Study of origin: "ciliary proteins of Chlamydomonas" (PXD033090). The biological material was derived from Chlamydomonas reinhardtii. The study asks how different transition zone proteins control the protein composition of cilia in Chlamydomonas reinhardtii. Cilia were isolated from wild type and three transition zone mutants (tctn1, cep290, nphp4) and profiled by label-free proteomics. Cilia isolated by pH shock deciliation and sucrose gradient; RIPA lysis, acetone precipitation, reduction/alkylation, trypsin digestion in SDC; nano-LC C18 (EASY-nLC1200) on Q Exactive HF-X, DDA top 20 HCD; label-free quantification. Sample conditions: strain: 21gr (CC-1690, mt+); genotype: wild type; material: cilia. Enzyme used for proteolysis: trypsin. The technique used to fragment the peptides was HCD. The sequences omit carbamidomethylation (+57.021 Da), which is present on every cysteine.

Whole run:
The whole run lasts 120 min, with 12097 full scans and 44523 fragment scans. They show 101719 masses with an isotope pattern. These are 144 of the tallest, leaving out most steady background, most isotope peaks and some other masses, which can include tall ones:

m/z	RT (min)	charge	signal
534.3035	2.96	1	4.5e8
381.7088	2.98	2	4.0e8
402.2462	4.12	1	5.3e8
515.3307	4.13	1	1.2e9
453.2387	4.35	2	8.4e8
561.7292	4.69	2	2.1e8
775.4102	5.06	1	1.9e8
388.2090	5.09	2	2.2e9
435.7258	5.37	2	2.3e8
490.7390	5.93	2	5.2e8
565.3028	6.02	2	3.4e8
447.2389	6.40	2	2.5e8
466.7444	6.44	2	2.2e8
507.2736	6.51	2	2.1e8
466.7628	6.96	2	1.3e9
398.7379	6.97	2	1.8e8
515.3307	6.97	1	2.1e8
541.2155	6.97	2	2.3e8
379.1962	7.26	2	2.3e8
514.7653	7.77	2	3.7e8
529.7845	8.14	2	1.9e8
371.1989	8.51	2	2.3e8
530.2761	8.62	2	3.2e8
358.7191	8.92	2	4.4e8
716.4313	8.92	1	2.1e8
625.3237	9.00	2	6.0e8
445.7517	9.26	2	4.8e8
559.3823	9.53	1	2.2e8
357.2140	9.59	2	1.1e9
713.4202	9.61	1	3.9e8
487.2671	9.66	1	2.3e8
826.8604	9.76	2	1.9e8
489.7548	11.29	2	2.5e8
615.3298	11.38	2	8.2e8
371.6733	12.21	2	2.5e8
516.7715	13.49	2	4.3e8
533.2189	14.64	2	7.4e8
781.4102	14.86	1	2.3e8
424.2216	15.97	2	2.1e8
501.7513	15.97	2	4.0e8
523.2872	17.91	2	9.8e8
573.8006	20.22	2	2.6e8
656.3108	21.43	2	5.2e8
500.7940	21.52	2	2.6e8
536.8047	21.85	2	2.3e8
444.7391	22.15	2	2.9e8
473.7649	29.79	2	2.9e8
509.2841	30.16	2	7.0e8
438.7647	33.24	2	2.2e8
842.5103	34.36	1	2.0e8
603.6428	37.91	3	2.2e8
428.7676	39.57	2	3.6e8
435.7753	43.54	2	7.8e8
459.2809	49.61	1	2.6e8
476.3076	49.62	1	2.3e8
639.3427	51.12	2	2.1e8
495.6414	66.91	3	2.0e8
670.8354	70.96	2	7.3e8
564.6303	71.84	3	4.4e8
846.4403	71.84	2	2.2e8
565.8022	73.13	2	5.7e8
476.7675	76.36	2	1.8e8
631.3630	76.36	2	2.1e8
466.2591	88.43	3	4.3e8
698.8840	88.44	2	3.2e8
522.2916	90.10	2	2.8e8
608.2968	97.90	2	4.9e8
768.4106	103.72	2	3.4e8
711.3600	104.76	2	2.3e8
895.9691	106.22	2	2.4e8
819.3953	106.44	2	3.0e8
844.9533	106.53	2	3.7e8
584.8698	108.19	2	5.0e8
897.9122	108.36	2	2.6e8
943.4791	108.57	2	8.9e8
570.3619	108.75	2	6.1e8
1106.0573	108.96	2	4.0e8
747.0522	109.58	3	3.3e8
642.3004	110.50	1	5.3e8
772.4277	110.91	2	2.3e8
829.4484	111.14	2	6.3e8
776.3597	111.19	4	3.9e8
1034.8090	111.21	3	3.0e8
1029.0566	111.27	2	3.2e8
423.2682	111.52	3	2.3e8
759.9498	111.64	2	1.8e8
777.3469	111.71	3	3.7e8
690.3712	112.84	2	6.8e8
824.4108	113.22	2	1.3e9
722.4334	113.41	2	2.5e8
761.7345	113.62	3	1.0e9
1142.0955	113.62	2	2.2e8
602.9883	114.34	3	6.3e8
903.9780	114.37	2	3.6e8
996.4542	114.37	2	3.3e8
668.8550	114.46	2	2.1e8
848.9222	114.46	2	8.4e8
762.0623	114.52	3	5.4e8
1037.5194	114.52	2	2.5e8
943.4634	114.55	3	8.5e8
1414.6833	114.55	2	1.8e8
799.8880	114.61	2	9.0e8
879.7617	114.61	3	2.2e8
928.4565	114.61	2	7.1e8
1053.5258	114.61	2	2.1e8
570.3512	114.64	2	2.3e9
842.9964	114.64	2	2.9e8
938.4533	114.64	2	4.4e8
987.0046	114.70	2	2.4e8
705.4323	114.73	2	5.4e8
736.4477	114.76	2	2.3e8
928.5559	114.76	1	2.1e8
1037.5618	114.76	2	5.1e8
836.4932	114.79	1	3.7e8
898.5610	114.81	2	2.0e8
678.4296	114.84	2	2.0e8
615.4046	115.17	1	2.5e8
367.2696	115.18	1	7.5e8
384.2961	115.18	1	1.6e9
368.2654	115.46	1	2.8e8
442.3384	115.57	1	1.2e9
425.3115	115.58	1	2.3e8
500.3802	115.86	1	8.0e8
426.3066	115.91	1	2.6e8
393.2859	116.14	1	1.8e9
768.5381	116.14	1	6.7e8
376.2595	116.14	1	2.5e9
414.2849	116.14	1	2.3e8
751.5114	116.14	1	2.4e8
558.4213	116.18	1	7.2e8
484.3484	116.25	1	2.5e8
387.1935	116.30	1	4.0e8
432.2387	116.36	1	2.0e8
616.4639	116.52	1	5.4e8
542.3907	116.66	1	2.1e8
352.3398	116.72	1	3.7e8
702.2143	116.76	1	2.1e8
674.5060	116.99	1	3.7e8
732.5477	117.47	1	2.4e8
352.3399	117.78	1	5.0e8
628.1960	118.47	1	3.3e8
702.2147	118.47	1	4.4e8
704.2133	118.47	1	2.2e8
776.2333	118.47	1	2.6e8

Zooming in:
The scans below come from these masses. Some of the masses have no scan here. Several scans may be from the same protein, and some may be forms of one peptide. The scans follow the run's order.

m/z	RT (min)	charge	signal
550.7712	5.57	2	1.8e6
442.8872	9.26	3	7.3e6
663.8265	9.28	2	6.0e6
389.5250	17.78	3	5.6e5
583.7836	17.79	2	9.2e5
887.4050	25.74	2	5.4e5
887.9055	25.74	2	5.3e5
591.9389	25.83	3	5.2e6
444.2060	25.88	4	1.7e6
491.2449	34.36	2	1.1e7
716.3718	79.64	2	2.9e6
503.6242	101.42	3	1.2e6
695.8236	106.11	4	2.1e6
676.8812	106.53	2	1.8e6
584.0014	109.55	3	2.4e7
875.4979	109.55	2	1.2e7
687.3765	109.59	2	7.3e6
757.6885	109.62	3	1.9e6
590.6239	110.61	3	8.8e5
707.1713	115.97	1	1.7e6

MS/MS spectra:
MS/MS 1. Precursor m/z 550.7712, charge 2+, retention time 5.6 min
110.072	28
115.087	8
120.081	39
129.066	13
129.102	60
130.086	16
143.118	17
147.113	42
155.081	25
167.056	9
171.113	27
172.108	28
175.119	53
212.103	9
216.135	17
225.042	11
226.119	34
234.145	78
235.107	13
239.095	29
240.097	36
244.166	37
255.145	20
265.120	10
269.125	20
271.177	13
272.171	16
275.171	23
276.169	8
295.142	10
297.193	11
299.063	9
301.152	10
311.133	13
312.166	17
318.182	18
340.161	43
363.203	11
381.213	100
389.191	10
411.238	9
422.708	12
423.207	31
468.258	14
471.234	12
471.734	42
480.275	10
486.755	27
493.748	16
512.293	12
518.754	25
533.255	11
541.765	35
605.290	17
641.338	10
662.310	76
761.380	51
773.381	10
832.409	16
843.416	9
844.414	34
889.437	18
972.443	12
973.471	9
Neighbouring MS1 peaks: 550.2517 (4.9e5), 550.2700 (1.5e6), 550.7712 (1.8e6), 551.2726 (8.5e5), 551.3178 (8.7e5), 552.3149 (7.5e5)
Best match: GGPGAVGGSGEGAK, 0.99
Source protein: Calponin-homology (CH) domain-containing protein (CHLRE_10g418150v5, A0A2K3D8Z6)
Marked peaks: 129.102 y1-H2O | 130.086 y1-NH3 | 147.113 y1 | 212.103 b3 | 226.119 int(PGA) | 269.125 b4 | 275.171 y3 | 301.152 int(VGGS) | 312.166 a5 | 340.161 b5 | 493.748 y12(2+) | 541.765 precursor-H2O(2+) | 605.290 y7 | 662.310 y8 | 761.380 y9 | 832.409 y10 | 889.437 y11

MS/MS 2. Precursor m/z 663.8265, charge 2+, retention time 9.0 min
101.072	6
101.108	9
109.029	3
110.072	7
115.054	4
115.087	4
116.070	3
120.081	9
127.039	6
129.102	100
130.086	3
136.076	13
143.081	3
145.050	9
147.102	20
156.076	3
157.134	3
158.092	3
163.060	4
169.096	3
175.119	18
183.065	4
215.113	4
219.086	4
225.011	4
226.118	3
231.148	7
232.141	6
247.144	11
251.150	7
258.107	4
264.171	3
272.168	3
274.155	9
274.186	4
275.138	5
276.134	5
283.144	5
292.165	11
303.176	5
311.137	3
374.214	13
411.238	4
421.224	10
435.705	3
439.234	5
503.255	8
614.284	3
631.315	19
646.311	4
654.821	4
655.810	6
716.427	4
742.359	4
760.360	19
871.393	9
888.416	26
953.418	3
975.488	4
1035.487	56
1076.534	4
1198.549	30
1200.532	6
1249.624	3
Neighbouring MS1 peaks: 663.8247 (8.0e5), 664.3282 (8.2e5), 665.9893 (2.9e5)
Best match: KYFQEQEAAGR, 0.99
Source protein: Uncharacterized protein (CHLRE_12g498200v5, A8JGK2)
Marked peaks: 101.072 Imm-Q | 101.108 a1 | 115.087 int(AA-CO) | 120.081 Imm-F | 136.076 Imm-Y | 143.081 int(AA) | 158.092 y1-NH3 | 175.119 y1 | 215.113 y2-NH3 | 232.141 y2 | 258.107 int(QE) | 264.171 a2 | 274.155 b2-H2O | 275.138 b2-NH3 | 276.134 int(FQ) | 283.144 int(YF-CO) | 292.165 b2 | 303.176 y3 | 311.137 int(YF) | 374.214 y4 | 411.238 a3 | 421.224 b3-H2O | 435.705 y8-H2O(2+) | 439.234 b3 | 503.255 y5 | 614.284 y6-NH3 | 631.315 y6 | 654.821 precursor-H2O(2+) | 760.360 y7 | 871.393 y8-NH3 | 888.416 y8 | 1035.487 y9 | 1198.549 y10

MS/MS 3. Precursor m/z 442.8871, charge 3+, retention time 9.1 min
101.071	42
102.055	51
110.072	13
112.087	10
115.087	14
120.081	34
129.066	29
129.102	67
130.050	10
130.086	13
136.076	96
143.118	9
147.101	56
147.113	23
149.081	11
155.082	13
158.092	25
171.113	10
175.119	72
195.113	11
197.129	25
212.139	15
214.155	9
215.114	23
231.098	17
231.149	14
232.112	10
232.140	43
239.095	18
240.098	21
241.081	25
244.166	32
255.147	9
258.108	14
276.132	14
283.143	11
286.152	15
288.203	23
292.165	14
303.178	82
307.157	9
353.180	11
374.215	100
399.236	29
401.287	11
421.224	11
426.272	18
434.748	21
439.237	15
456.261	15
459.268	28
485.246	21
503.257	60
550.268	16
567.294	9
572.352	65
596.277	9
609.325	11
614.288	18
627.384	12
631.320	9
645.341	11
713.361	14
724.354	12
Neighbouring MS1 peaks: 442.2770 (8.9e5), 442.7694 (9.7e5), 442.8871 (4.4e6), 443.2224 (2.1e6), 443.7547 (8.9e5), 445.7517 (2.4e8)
Same neutral mass as scan 2, at another charge and at about the same time. Shared peaks include that scan's b2, b3, y1, y2, y3, y4, y5 and y6.
Best match: KYFQEQEAAGR, 0.99
Source protein: Uncharacterized protein (CHLRE_12g498200v5, A8JGK2)
Marked peaks: 101.071 Imm-Q | 102.055 Imm-E | 112.087 Imm-R-NH3 | 120.081 Imm-F | 129.066 int(AG) | 136.076 Imm-Y | 158.092 y1-NH3 | 175.119 y1 | 215.114 y2-NH3 | 232.140 y2 | 240.098 int(QE-H2O) | 258.108 int(QE) | 286.152 y3-NH3 | 292.165 b2 | 303.178 y3 | 307.157 y6-H2O(2+) | 374.215 y4 | 421.224 b3-H2O | 439.237 b3 | 485.246 y5-H2O | 503.257 y5 | 550.268 b4-NH3 | 567.294 b4 | 614.288 y6-NH3 | 631.320 y6

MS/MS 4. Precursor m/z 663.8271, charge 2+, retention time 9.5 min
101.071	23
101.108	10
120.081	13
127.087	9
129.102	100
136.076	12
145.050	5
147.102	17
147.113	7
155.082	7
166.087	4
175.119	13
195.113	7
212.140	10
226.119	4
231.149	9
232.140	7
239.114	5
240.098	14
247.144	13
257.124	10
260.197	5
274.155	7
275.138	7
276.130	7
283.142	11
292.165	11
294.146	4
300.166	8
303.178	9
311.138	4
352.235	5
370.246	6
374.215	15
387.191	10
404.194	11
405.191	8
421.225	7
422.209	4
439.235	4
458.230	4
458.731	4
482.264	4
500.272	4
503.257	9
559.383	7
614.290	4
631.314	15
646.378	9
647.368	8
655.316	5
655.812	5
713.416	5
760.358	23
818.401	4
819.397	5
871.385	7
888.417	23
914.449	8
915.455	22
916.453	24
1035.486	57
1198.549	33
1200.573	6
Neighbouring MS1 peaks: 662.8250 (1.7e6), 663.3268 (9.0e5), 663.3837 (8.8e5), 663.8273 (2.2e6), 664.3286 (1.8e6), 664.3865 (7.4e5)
Same neutral mass as scan 3, in a different charge state and at about the same time. The peaks in common include scan 3's b2, b3, y1, y2, y3, y4, y5 and y6.
Best match: KYFQEQEAAGR, 0.99
Source protein: Uncharacterized protein (CHLRE_12g498200v5, A8JGK2)
Marked peaks: 101.071 Imm-Q | 101.108 a1 | 120.081 Imm-F | 136.076 Imm-Y | 175.119 y1 | 232.140 y2 | 274.155 b2-H2O | 275.138 b2-NH3 | 283.142 int(YF-CO) | 292.165 b2 | 303.178 y3 | 311.138 int(YF) | 374.215 y4 | 421.225 b3-H2O | 422.209 b3-NH3 | 439.235 b3 | 503.257 y5 | 614.290 y6-NH3 | 631.314 y6 | 655.316 precursor-NH3(2+) | 655.812 precursor-NH3(2+) 13C | 760.358 y7 | 871.385 y8-NH3 | 888.417 y8 | 1035.486 y9 | 1198.549 y10

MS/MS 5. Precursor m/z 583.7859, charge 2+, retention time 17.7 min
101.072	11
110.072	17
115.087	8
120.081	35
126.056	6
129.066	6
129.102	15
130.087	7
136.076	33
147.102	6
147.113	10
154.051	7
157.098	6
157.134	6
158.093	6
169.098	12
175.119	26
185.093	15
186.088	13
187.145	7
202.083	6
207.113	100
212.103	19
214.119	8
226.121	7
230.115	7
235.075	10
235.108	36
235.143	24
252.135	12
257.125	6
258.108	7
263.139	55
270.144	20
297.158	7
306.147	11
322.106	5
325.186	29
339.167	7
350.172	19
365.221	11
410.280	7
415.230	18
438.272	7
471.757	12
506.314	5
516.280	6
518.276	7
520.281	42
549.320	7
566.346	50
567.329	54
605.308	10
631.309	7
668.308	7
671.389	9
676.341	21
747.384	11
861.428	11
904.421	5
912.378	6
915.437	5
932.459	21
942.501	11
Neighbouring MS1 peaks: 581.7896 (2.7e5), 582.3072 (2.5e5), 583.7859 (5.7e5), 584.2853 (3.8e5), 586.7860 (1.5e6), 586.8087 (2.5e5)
Best match: SFANAASSHFK, 0.99
Source protein: Calponin-homology (CH) domain-containing protein (CHLRE_10g418150v5, A0A2K3D8Z6)
Marked peaks: 110.072 Imm-H | 120.081 Imm-F | 129.102 y1-H2O | 130.087 y1-NH3 | 147.113 y1 | 207.113 a2 | 212.103 int(AAS-H2O) | 230.115 int(AAS) | 235.108 b2 | 257.125 int(ANA) | 306.147 b3 | 518.276 y4 | 605.308 y5 | 676.341 y6 | 747.384 y7 | 861.428 y8 | 915.437 y9-NH3 | 932.459 y9

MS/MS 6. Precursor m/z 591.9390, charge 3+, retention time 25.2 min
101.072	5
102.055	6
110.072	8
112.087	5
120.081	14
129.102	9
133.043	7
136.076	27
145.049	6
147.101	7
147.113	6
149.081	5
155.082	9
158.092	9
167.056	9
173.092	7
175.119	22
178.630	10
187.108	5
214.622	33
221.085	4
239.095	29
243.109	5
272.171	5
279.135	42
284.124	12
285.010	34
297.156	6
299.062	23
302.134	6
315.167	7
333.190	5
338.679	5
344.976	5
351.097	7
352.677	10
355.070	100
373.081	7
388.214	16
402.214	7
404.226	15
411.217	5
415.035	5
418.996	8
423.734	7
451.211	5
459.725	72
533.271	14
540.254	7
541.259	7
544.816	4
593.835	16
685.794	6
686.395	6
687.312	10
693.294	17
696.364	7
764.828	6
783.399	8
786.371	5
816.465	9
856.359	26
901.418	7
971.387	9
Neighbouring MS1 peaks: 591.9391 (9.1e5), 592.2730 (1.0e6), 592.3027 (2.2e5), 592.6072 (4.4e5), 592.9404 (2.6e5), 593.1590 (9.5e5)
Best match: RRDEFVDYCEASAR, 0.99
Source protein: Uncharacterized protein (CHLRE_12g498200v5, A8JGK2)
Marked peaks: 102.055 Imm-E | 112.087 Imm-R-NH3 | 120.081 Imm-F | 133.043 Imm-C(cam) | 136.076 Imm-Y | 158.092 y1-NH3 | 175.119 y1 | 214.622 b3(2+) | 333.190 y3 | 352.677 b5(2+) | 402.214 b6(2+) | 404.226 y4 | 451.211 b7-NH3(2+) | 459.725 b7(2+) | 533.271 y5 | 540.254 b4-NH3 | 541.259 b8(2+) | 685.794 b10(2+) | 687.312 b5-NH3 | 693.294 y6 | 764.828 b12(2+) | 856.359 y7 | 901.418 b7-NH3 | 971.387 y8

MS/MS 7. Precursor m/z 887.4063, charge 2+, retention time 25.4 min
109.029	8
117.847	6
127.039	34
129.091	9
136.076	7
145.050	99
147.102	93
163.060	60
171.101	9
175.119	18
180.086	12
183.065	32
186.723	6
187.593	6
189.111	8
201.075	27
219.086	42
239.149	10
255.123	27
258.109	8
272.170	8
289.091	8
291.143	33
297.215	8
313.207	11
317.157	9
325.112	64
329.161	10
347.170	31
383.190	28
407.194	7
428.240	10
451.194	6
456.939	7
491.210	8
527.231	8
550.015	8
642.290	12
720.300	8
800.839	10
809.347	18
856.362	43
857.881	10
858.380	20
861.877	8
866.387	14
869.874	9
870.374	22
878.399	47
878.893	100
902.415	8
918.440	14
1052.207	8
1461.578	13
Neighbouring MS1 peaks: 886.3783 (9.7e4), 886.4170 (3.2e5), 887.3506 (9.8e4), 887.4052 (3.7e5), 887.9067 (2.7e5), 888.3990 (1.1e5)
Best match: RRDEFVDYCEASAR, 0.90
Source protein: Uncharacterized protein (CHLRE_12g498200v5, A8JGK2)
Marked peaks: 136.076 Imm-Y | 175.119 y1 | 313.207 b2 | 428.240 b3 | 491.210 int(DEFV) | 800.839 y13-NH3(2+) | 809.347 y13(2+) | 856.362 y7 | 878.399 precursor-H2O(2+) | 878.893 precursor-NH3(2+) | 918.440 b7 | 1461.578 y12

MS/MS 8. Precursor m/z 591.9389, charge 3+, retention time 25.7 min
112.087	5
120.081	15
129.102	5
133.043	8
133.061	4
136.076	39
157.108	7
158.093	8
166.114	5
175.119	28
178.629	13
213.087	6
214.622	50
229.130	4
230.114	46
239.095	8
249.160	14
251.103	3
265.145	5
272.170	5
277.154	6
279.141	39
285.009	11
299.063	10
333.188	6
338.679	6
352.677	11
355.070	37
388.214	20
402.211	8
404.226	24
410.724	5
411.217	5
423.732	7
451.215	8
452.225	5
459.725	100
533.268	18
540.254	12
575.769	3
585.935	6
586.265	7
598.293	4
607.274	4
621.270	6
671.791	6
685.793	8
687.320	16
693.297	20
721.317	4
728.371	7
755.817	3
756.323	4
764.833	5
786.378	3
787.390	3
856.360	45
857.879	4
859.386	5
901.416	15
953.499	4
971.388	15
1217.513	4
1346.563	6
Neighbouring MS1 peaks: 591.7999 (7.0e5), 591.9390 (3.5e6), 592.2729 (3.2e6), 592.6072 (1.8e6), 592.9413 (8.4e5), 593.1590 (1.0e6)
The same precursor as scan 6. Recurring here: scan 6's b12(2+), y1, y3, y4, y5, y6, y7 and y8.
Best match: RRDEFVDYCEASAR, 0.99
Source protein: Uncharacterized protein (CHLRE_12g498200v5, A8JGK2)
Marked peaks: 112.087 Imm-R-NH3 | 120.081 Imm-F | 133.043 Imm-C(cam) | 136.076 Imm-Y | 157.108 b2(2+) | 158.093 y1-NH3 | 175.119 y1 | 214.622 b3(2+) | 229.130 y2-NH3 | 230.114 int(ASA) | 279.141 b4(2+) | 333.188 y3 | 352.677 b5(2+) | 402.211 b6(2+) | 404.226 y4 | 451.215 b7-NH3(2+) | 459.725 b7(2+) | 533.268 y5 | 540.254 b4-NH3 | 585.935 precursor-H2O(3+) | 586.265 precursor-NH3(3+) | 621.270 b9(2+) | 685.793 b10(2+) | 687.320 b5-NH3 | 693.297 y6 | 721.317 b11(2+) | 755.817 b12-H2O(2+) | 756.323 b12-H2O(2+) 13C | 764.833 b12(2+) | 856.360 y7 | 901.416 b7-NH3 | 971.388 y8 | 1346.563 y11

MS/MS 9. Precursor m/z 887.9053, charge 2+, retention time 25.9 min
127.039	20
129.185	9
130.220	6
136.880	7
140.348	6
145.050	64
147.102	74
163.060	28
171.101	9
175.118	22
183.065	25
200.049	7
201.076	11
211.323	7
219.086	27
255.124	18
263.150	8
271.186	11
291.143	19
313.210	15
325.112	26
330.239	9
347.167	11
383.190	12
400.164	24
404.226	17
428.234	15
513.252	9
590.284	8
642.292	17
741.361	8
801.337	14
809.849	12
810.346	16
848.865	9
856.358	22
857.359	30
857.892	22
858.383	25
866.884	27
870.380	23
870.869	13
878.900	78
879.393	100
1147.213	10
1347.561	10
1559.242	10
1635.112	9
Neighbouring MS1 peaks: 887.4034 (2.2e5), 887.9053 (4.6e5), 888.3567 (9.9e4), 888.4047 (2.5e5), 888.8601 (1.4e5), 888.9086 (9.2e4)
Best match: RRDEFVDYCEASAR as its M+1 isotope, 0.75
Source protein: Uncharacterized protein (CHLRE_12g498200v5, A8JGK2), if the peptide is right
Marked peaks: 175.118 y1 | 313.210 b2 | 404.226 y4 | 428.234 b3 | 856.358 y7 | 857.359 y7 13C

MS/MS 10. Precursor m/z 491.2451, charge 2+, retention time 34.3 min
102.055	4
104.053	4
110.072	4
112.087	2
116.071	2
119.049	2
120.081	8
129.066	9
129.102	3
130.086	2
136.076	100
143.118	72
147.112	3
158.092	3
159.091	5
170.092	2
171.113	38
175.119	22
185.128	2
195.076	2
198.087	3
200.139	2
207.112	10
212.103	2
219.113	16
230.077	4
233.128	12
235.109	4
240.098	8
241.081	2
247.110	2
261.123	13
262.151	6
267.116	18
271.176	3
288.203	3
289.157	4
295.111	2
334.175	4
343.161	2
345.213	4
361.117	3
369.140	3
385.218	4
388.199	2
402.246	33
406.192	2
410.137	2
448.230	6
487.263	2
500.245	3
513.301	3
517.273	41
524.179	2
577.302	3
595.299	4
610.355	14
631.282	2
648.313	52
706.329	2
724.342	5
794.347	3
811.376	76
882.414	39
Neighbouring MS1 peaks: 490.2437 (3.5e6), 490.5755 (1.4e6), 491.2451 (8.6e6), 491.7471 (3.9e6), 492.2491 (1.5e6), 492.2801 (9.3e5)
Best match: VAYMDNIR, 0.99
Source protein: Uncharacterized protein (CHLRE_12g498200v5, A8JGK2)
Marked peaks: 104.053 Imm-M | 112.087 Imm-R-NH3 | 136.076 Imm-Y | 143.118 a2 | 158.092 y1-NH3 | 171.113 b2 | 175.119 y1 | 207.112 int(AY-CO) | 230.077 int(DN) | 235.109 int(AY) | 267.116 int(YM-CO) | 271.176 y2-NH3 | 288.203 y2 | 295.111 int(YM) | 334.175 b3 | 343.161 int(DNI) | 361.117 int(MDN) | 385.218 y3-NH3 | 402.246 y3 | 406.192 y6(2+) | 410.137 int(YMD) | 500.245 y4-NH3 | 517.273 y4 | 524.179 int(YMDN) | 631.282 y5-NH3 | 648.313 y5 | 794.347 y6-NH3 | 811.376 y6 | 882.414 y7

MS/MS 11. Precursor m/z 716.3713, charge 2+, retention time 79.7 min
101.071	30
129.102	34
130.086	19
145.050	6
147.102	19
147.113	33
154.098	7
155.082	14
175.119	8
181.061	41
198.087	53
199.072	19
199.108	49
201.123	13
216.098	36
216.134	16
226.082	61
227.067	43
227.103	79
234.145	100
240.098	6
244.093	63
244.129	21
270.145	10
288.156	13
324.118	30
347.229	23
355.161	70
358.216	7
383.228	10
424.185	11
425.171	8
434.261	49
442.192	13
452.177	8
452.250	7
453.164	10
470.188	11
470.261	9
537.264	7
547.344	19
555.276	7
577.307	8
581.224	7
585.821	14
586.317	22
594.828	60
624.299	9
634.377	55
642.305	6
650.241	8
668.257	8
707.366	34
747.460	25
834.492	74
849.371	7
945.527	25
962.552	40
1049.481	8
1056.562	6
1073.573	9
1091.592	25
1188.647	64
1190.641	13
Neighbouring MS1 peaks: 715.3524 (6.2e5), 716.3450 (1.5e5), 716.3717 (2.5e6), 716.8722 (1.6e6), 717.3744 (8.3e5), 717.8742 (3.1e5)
Best match: QDPEQSLSLSISK, 0.99
Source protein: Uncharacterized protein (CHLRE_12g498200v5, A8JGK2)
Marked peaks: 101.071 a1 | 129.102 y1-H2O | 130.086 y1-NH3 | 147.113 y1 | 199.108 int(PE-CO) | 201.123 int(SL) | 216.098 a2 | 216.134 y2-H2O | 226.082 b2-H2O | 227.067 b2-NH3 | 227.103 int(PE) | 234.145 y2 | 244.093 b2 | 270.145 int(SLS-H2O) | 288.156 int(SLS) | 324.118 b3-NH3 | 347.229 y3 | 355.161 int(PEQ) | 434.261 y4 | 442.192 a4 | 452.177 b4-H2O | 453.164 b4-NH3 | 470.188 b4 | 547.344 y5 | 555.276 int(PEQSL) | 581.224 b5-NH3 | 585.821 y11-H2O(2+) | 586.317 y11-NH3(2+) | 594.828 y11(2+) | 634.377 y6 | 642.305 int(PEQSLS) | 668.257 b6-NH3 | 707.366 precursor-H2O(2+) | 747.460 y7 | 834.492 y8 | 945.527 y9-NH3 | 962.552 y9 | 1073.573 y10-H2O | 1091.592 y10 | 1188.647 y11

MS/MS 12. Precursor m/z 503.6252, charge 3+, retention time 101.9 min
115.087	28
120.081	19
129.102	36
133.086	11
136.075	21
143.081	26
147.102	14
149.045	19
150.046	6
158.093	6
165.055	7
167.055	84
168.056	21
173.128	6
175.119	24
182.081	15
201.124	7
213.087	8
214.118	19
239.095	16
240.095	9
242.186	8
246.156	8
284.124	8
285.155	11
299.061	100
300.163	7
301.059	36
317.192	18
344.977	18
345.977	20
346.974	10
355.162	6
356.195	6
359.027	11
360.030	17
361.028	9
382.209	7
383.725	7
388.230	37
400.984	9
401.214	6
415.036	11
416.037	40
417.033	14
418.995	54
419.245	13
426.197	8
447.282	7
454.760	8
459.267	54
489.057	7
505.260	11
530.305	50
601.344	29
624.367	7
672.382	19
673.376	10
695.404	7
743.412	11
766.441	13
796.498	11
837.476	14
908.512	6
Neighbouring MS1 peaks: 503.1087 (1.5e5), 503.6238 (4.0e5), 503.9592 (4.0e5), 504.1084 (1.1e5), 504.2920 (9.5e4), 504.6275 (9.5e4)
Best match: LKVPDAAAAAAAAAAAR, 0.99
Source protein: Calponin-homology (CH) domain-containing protein (CHLRE_10g418150v5, A0A2K3D8Z6)
Marked peaks: 158.093 y1-NH3 | 175.119 y1 | 214.118 int(AAA) | 242.186 b2 | 246.156 y2 | 284.124 int(PDA) | 285.155 int(AAAA) | 300.163 y3-NH3 | 317.192 y3 | 355.162 int(PDAA) | 383.725 b8(2+) | 388.230 y4 | 419.245 b9(2+) | 426.197 int(PDAAA) | 454.760 b10(2+) | 459.267 y5 | 530.305 y6 | 601.344 y7 | 624.367 b6 | 672.382 y8 | 695.404 b7 | 743.412 y9 | 766.441 b8 | 837.476 b9 | 908.512 b10

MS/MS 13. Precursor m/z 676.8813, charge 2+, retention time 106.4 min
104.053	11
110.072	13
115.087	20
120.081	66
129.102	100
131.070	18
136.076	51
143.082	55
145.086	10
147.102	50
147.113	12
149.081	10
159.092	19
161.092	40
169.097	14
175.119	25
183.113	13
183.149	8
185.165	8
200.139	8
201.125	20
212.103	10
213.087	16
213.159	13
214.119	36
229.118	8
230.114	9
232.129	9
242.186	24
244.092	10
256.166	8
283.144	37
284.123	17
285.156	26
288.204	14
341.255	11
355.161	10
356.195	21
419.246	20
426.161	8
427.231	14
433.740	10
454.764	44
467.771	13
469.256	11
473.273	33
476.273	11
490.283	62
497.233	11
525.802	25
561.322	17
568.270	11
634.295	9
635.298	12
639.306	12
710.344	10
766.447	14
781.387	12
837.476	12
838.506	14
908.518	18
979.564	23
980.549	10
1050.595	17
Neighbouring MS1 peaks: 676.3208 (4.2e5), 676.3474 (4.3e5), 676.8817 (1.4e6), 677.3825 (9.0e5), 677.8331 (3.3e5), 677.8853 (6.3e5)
Compared with scan 12, the neutral mass is about 156.11 Da lighter. Recurring here: that scan's b2, b8, b9, b9(2+), b10 and b10(2+). Shifted by that mass: scan 12's y3 to 161.092 (y2 here), y4 to 232.129 (y3 here).
Best match: LKVPDAAAAAAAAAAA, 0.99
Source protein: Calponin-homology (CH) domain-containing protein (CHLRE_10g418150v5, A0A2K3D8Z6)
Marked peaks: 143.082 y2-H2O | 161.092 y2 | 214.119 y3-H2O | 232.129 y3 | 242.186 b2 | 284.123 int(PDA) | 285.156 y4-H2O | 341.255 b3 | 355.161 int(PDAA) | 419.246 b9(2+) | 454.764 b10(2+) | 490.283 b11(2+) | 497.233 int(PDAAAA) | 525.802 b12(2+) | 561.322 b13(2+) | 766.447 b8 | 837.476 b9 | 908.518 b10 | 979.564 b11 | 1050.595 b12

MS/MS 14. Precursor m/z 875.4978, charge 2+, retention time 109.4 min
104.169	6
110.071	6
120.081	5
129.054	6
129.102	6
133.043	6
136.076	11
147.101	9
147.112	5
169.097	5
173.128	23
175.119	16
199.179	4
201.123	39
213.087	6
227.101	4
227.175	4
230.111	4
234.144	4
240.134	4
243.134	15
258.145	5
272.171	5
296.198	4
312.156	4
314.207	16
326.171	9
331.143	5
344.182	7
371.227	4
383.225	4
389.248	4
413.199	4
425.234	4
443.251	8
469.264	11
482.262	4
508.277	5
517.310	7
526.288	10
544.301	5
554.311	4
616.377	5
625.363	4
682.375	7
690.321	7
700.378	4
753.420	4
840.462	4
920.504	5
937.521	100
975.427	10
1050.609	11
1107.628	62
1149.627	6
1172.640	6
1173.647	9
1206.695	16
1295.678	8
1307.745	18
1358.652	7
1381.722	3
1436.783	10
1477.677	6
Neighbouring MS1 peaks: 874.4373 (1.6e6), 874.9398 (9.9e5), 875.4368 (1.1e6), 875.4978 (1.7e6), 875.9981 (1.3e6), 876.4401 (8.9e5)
Best match: SLLETVGLPSHVQTIR, 0.99
Source protein: Uncharacterized protein (CHLRE_12g498200v5, A8JGK2)
Marked peaks: 110.071 Imm-H | 173.128 a2 | 175.119 y1 | 199.179 int(LL-CO) | 201.123 b2 | 227.175 int(LL) | 230.111 int(QT) | 240.134 int(TVG-H2O) | 243.134 int(LE) | 258.145 int(TVG) | 296.198 b3-H2O | 314.207 b3 | 326.171 int(LET-H2O) | 344.182 int(LET) | 371.227 int(TVGL) | 389.248 y3 | 425.234 b4-H2O | 443.251 b4 | 469.264 y8(2+) | 517.310 y4 | 526.288 b5-H2O | 544.301 b5 | 554.311 y10(2+) | 616.377 y5 | 682.375 b7-H2O | 840.462 y7 | 937.521 y8 | 1050.609 y9 | 1107.628 y10 | 1206.695 y11 | 1307.745 y12 | 1436.783 y13

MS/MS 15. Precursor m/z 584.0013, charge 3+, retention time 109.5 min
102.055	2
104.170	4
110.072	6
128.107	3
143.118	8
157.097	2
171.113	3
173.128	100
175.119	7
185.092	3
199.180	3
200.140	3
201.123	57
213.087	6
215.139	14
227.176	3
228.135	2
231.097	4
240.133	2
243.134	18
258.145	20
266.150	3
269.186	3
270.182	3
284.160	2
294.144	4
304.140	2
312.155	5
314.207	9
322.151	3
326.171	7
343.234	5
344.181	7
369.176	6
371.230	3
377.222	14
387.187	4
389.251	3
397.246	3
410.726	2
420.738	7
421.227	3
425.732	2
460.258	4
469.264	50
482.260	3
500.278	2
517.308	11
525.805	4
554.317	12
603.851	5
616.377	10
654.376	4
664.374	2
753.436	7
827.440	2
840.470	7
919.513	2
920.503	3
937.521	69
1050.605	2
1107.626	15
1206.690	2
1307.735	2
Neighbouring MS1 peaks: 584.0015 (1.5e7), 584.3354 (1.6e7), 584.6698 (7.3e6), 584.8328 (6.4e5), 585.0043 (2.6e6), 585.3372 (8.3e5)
Same neutral mass as scan 14, in a different charge state and at about the same time. Shared peaks include scan 14's y7, y8, y8(2+), y9, y10, y10(2+), y11 and y12.
Best match: SLLETVGLPSHVQTIR, 0.99
Source protein: Uncharacterized protein (CHLRE_12g498200v5, A8JGK2)
Marked peaks: 102.055 Imm-E | 110.072 Imm-H | 143.118 int(GL-CO) | 157.097 int(VG) | 171.113 int(GL) | 173.128 a2 | 175.119 y1 | 185.092 int(PS) | 199.180 int(LL-CO) | 200.140 int(VQ-CO) | 201.123 b2 | 213.087 int(ET-H2O) | 215.139 int(TI) | 227.176 int(LL) | 228.135 int(VQ) | 231.097 int(ET) | 240.133 int(TVG-H2O) | 243.134 int(LE) | 258.145 int(TVG) | 270.182 int(VGL) | 304.140 int(PSH-H2O) | 314.207 b3 | 322.151 int(PSH) | 326.171 int(LET-H2O) | 344.181 int(LET) | 371.230 int(TVGL) | 377.222 y6(2+) | 387.187 int(ETVG) | 389.251 y3 | 420.738 y7(2+) | 460.258 y8-H2O(2+) | 469.264 y8(2+) | 500.278 y4-NH3 | 517.308 y4 | 525.805 y9(2+) | 554.317 y10(2+) | 603.851 y11(2+) | 616.377 y5 | 654.376 y12(2+) | 753.436 y6 | 840.470 y7 | 919.513 y8-H2O | 920.503 y8-NH3 | 937.521 y8 | 1050.605 y9 | 1107.626 y10 | 1206.690 y11 | 1307.735 y12

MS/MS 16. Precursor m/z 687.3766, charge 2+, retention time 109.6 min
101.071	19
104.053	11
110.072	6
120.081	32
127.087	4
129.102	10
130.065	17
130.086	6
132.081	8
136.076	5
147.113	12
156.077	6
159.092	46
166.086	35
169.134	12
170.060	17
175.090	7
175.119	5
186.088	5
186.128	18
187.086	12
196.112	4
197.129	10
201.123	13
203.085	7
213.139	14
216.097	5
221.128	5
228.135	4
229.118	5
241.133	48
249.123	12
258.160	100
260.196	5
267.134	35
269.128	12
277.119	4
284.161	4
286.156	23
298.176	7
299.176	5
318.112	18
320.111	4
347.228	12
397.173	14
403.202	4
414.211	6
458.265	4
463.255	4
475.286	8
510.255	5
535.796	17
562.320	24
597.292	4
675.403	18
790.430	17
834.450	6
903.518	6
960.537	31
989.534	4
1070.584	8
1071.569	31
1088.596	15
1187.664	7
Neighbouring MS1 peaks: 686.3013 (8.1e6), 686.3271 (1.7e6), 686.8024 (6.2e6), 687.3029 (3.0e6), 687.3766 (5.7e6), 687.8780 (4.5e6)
Best match: WVQGLDLSQSLK, 0.99
Source protein: Calponin-homology (CH) domain-containing protein (CHLRE_10g418150v5, A0A2K3D8Z6)
Marked peaks: 101.071 Imm-Q | 129.102 y1-H2O | 130.086 y1-NH3 | 147.113 y1 | 159.092 Imm-W | 186.088 int(QG) | 201.123 int(LS) | 216.097 int(SQ) | 228.135 int(VQ) | 229.118 int(LD) | 258.160 a2 | 260.196 y2 | 286.156 b2 | 347.228 y3 | 414.211 b3 | 458.265 y4-NH3 | 475.286 y4 | 535.796 y10-H2O(2+) | 562.320 y5 | 675.403 y6 | 790.430 y7 | 903.518 y8 | 960.537 y9 | 1070.584 y10-H2O | 1071.569 y10-NH3 | 1088.596 y10 | 1187.664 y11

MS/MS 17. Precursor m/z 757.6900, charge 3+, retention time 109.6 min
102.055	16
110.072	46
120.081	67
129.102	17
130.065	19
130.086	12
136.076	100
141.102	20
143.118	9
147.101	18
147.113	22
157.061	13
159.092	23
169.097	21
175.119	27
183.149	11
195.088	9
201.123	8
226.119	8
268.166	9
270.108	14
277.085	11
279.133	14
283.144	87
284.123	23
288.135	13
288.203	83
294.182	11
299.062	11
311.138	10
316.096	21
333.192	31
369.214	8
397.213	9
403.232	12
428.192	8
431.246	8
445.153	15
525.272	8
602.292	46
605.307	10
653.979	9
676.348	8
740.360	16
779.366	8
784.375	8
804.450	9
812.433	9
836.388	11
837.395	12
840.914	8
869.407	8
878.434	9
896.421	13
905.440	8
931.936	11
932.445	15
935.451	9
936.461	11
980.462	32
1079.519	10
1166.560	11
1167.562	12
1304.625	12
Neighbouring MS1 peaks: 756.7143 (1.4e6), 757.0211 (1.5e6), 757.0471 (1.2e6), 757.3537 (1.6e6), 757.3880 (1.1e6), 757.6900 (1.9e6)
Best match: YFPADIQ[+0.9840]MHSFANAASSHFK as its M+1 isotope, 0.80; alternatively YFPADIQMHSFANAASSHFK as its M+2 isotope, 0.05
The extra dalton could be deamidation or an isotope peak.
Source protein: Calponin-homology (CH) domain-containing protein (CHLRE_10g418150v5, A0A2K3D8Z6)
Marked peaks for the leading candidate: 110.072 Imm-H | 120.081 Imm-F | 129.102 y1-H2O | 130.086 y1-NH3 | 136.076 Imm-Y | 141.102 int(PA-CO) | 147.113 y1 | 169.097 int(PA) | 283.144 a2 | 284.123 int(PAD) | 294.182 y2 | 311.138 b2 | 397.213 int(PADI) | 431.246 y3 | 605.307 y5 | 653.979 y18(3+) | 676.348 y6 | 836.388 b7 | 837.395 b7 13C | 896.421 y16(2+) | 931.936 y17(2+) | 932.445 y9 | 980.462 y18(2+) | 1079.519 y10 | 1166.560 y11 | 1167.562 y11 13C

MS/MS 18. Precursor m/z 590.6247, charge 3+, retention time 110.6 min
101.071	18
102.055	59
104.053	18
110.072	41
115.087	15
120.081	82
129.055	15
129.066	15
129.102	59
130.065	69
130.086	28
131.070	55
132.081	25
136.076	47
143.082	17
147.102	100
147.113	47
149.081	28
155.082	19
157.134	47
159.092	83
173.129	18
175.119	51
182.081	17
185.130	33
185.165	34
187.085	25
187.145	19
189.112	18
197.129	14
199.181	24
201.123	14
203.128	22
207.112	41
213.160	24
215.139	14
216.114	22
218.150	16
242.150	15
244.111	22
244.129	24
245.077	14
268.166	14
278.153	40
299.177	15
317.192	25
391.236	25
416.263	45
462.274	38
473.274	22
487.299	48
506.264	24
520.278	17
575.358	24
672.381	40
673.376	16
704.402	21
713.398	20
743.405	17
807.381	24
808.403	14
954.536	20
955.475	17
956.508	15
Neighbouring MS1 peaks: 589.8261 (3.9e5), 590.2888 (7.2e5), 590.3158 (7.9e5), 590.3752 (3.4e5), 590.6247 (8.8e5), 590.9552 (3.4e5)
Best match: KDYVWDEEEIALMK as its M+1 isotope, 0.99
Source protein: Uncharacterized protein (CHLRE_12g498200v5, A8JGK2)
Marked peaks: 102.055 Imm-E | 104.053 Imm-M | 129.102 y1-H2O | 130.086 y1-NH3 | 136.076 Imm-Y | 147.113 y1 | 159.092 Imm-W | 244.129 b2 | 278.153 y2 | 391.236 y3 | 462.274 y4 | 506.264 b4 | 575.358 y5 | 704.402 y6

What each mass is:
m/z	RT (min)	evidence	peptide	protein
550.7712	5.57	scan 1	GGPGAVGGSGEGAK	Calponin-homology (CH) domain-containing protein (A0A2K3D8Z6)
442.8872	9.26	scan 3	KYFQEQEAAGR	Uncharacterized protein (A8JGK2)
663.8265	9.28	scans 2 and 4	KYFQEQEAAGR	Uncharacterized protein (A8JGK2)
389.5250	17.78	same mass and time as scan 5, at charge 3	SFANAASSHFK	Calponin-homology (CH) domain-containing protein (A0A2K3D8Z6)
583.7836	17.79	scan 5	SFANAASSHFK	Calponin-homology (CH) domain-containing protein (A0A2K3D8Z6)
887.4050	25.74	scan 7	RRDEFVDYCEASAR	Uncharacterized protein (A8JGK2)
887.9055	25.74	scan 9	RRDEFVDYCEASAR as its M+1 isotope (uncertain)	Uncharacterized protein (A8JGK2), if the peptide is right
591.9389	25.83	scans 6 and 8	RRDEFVDYCEASAR	Uncharacterized protein (A8JGK2)
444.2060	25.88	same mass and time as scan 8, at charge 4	RRDEFVDYCEASAR	Uncharacterized protein (A8JGK2)
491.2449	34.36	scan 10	VAYMDNIR	Uncharacterized protein (A8JGK2)
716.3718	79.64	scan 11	QDPEQSLSLSISK	Uncharacterized protein (A8JGK2)
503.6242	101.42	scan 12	LKVPDAAAAAAAAAAAR	Calponin-homology (CH) domain-containing protein (A0A2K3D8Z6)
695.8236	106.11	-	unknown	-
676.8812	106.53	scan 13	LKVPDAAAAAAAAAAA	Calponin-homology (CH) domain-containing protein (A0A2K3D8Z6)
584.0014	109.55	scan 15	SLLETVGLPSHVQTIR	Uncharacterized protein (A8JGK2)
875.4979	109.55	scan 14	SLLETVGLPSHVQTIR	Uncharacterized protein (A8JGK2)
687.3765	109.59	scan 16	WVQGLDLSQSLK	Calponin-homology (CH) domain-containing protein (A0A2K3D8Z6)
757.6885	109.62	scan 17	YFPADIQ[+0.9840]MHSFANAASSHFK as its M+1 isotope (uncertain)	Calponin-homology (CH) domain-containing protein (A0A2K3D8Z6)
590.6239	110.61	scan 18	KDYVWDEEEIALMK as its M+1 isotope	Uncharacterized protein (A8JGK2)
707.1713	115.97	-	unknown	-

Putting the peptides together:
- Scans 1, 5, 12, 13, 16 and 17: 6 peptides of Calponin-homology (CH) domain-containing protein (CHLRE_10g418150v5, A0A2K3D8Z6). These scans cover residues 51-62, 81-100 and 153-183 of its 222 residues.
- Scans 2, 3, 4, 6, 7, 8, 10, 11, 14, 15 and 18: 6 peptides of Uncharacterized protein (CHLRE_12g498200v5, A8JGK2). These scans cover residues 7-14, 31-41, 55-83, 106-119 and 131-144 of its 156 residues. Scan 9 may belong here too.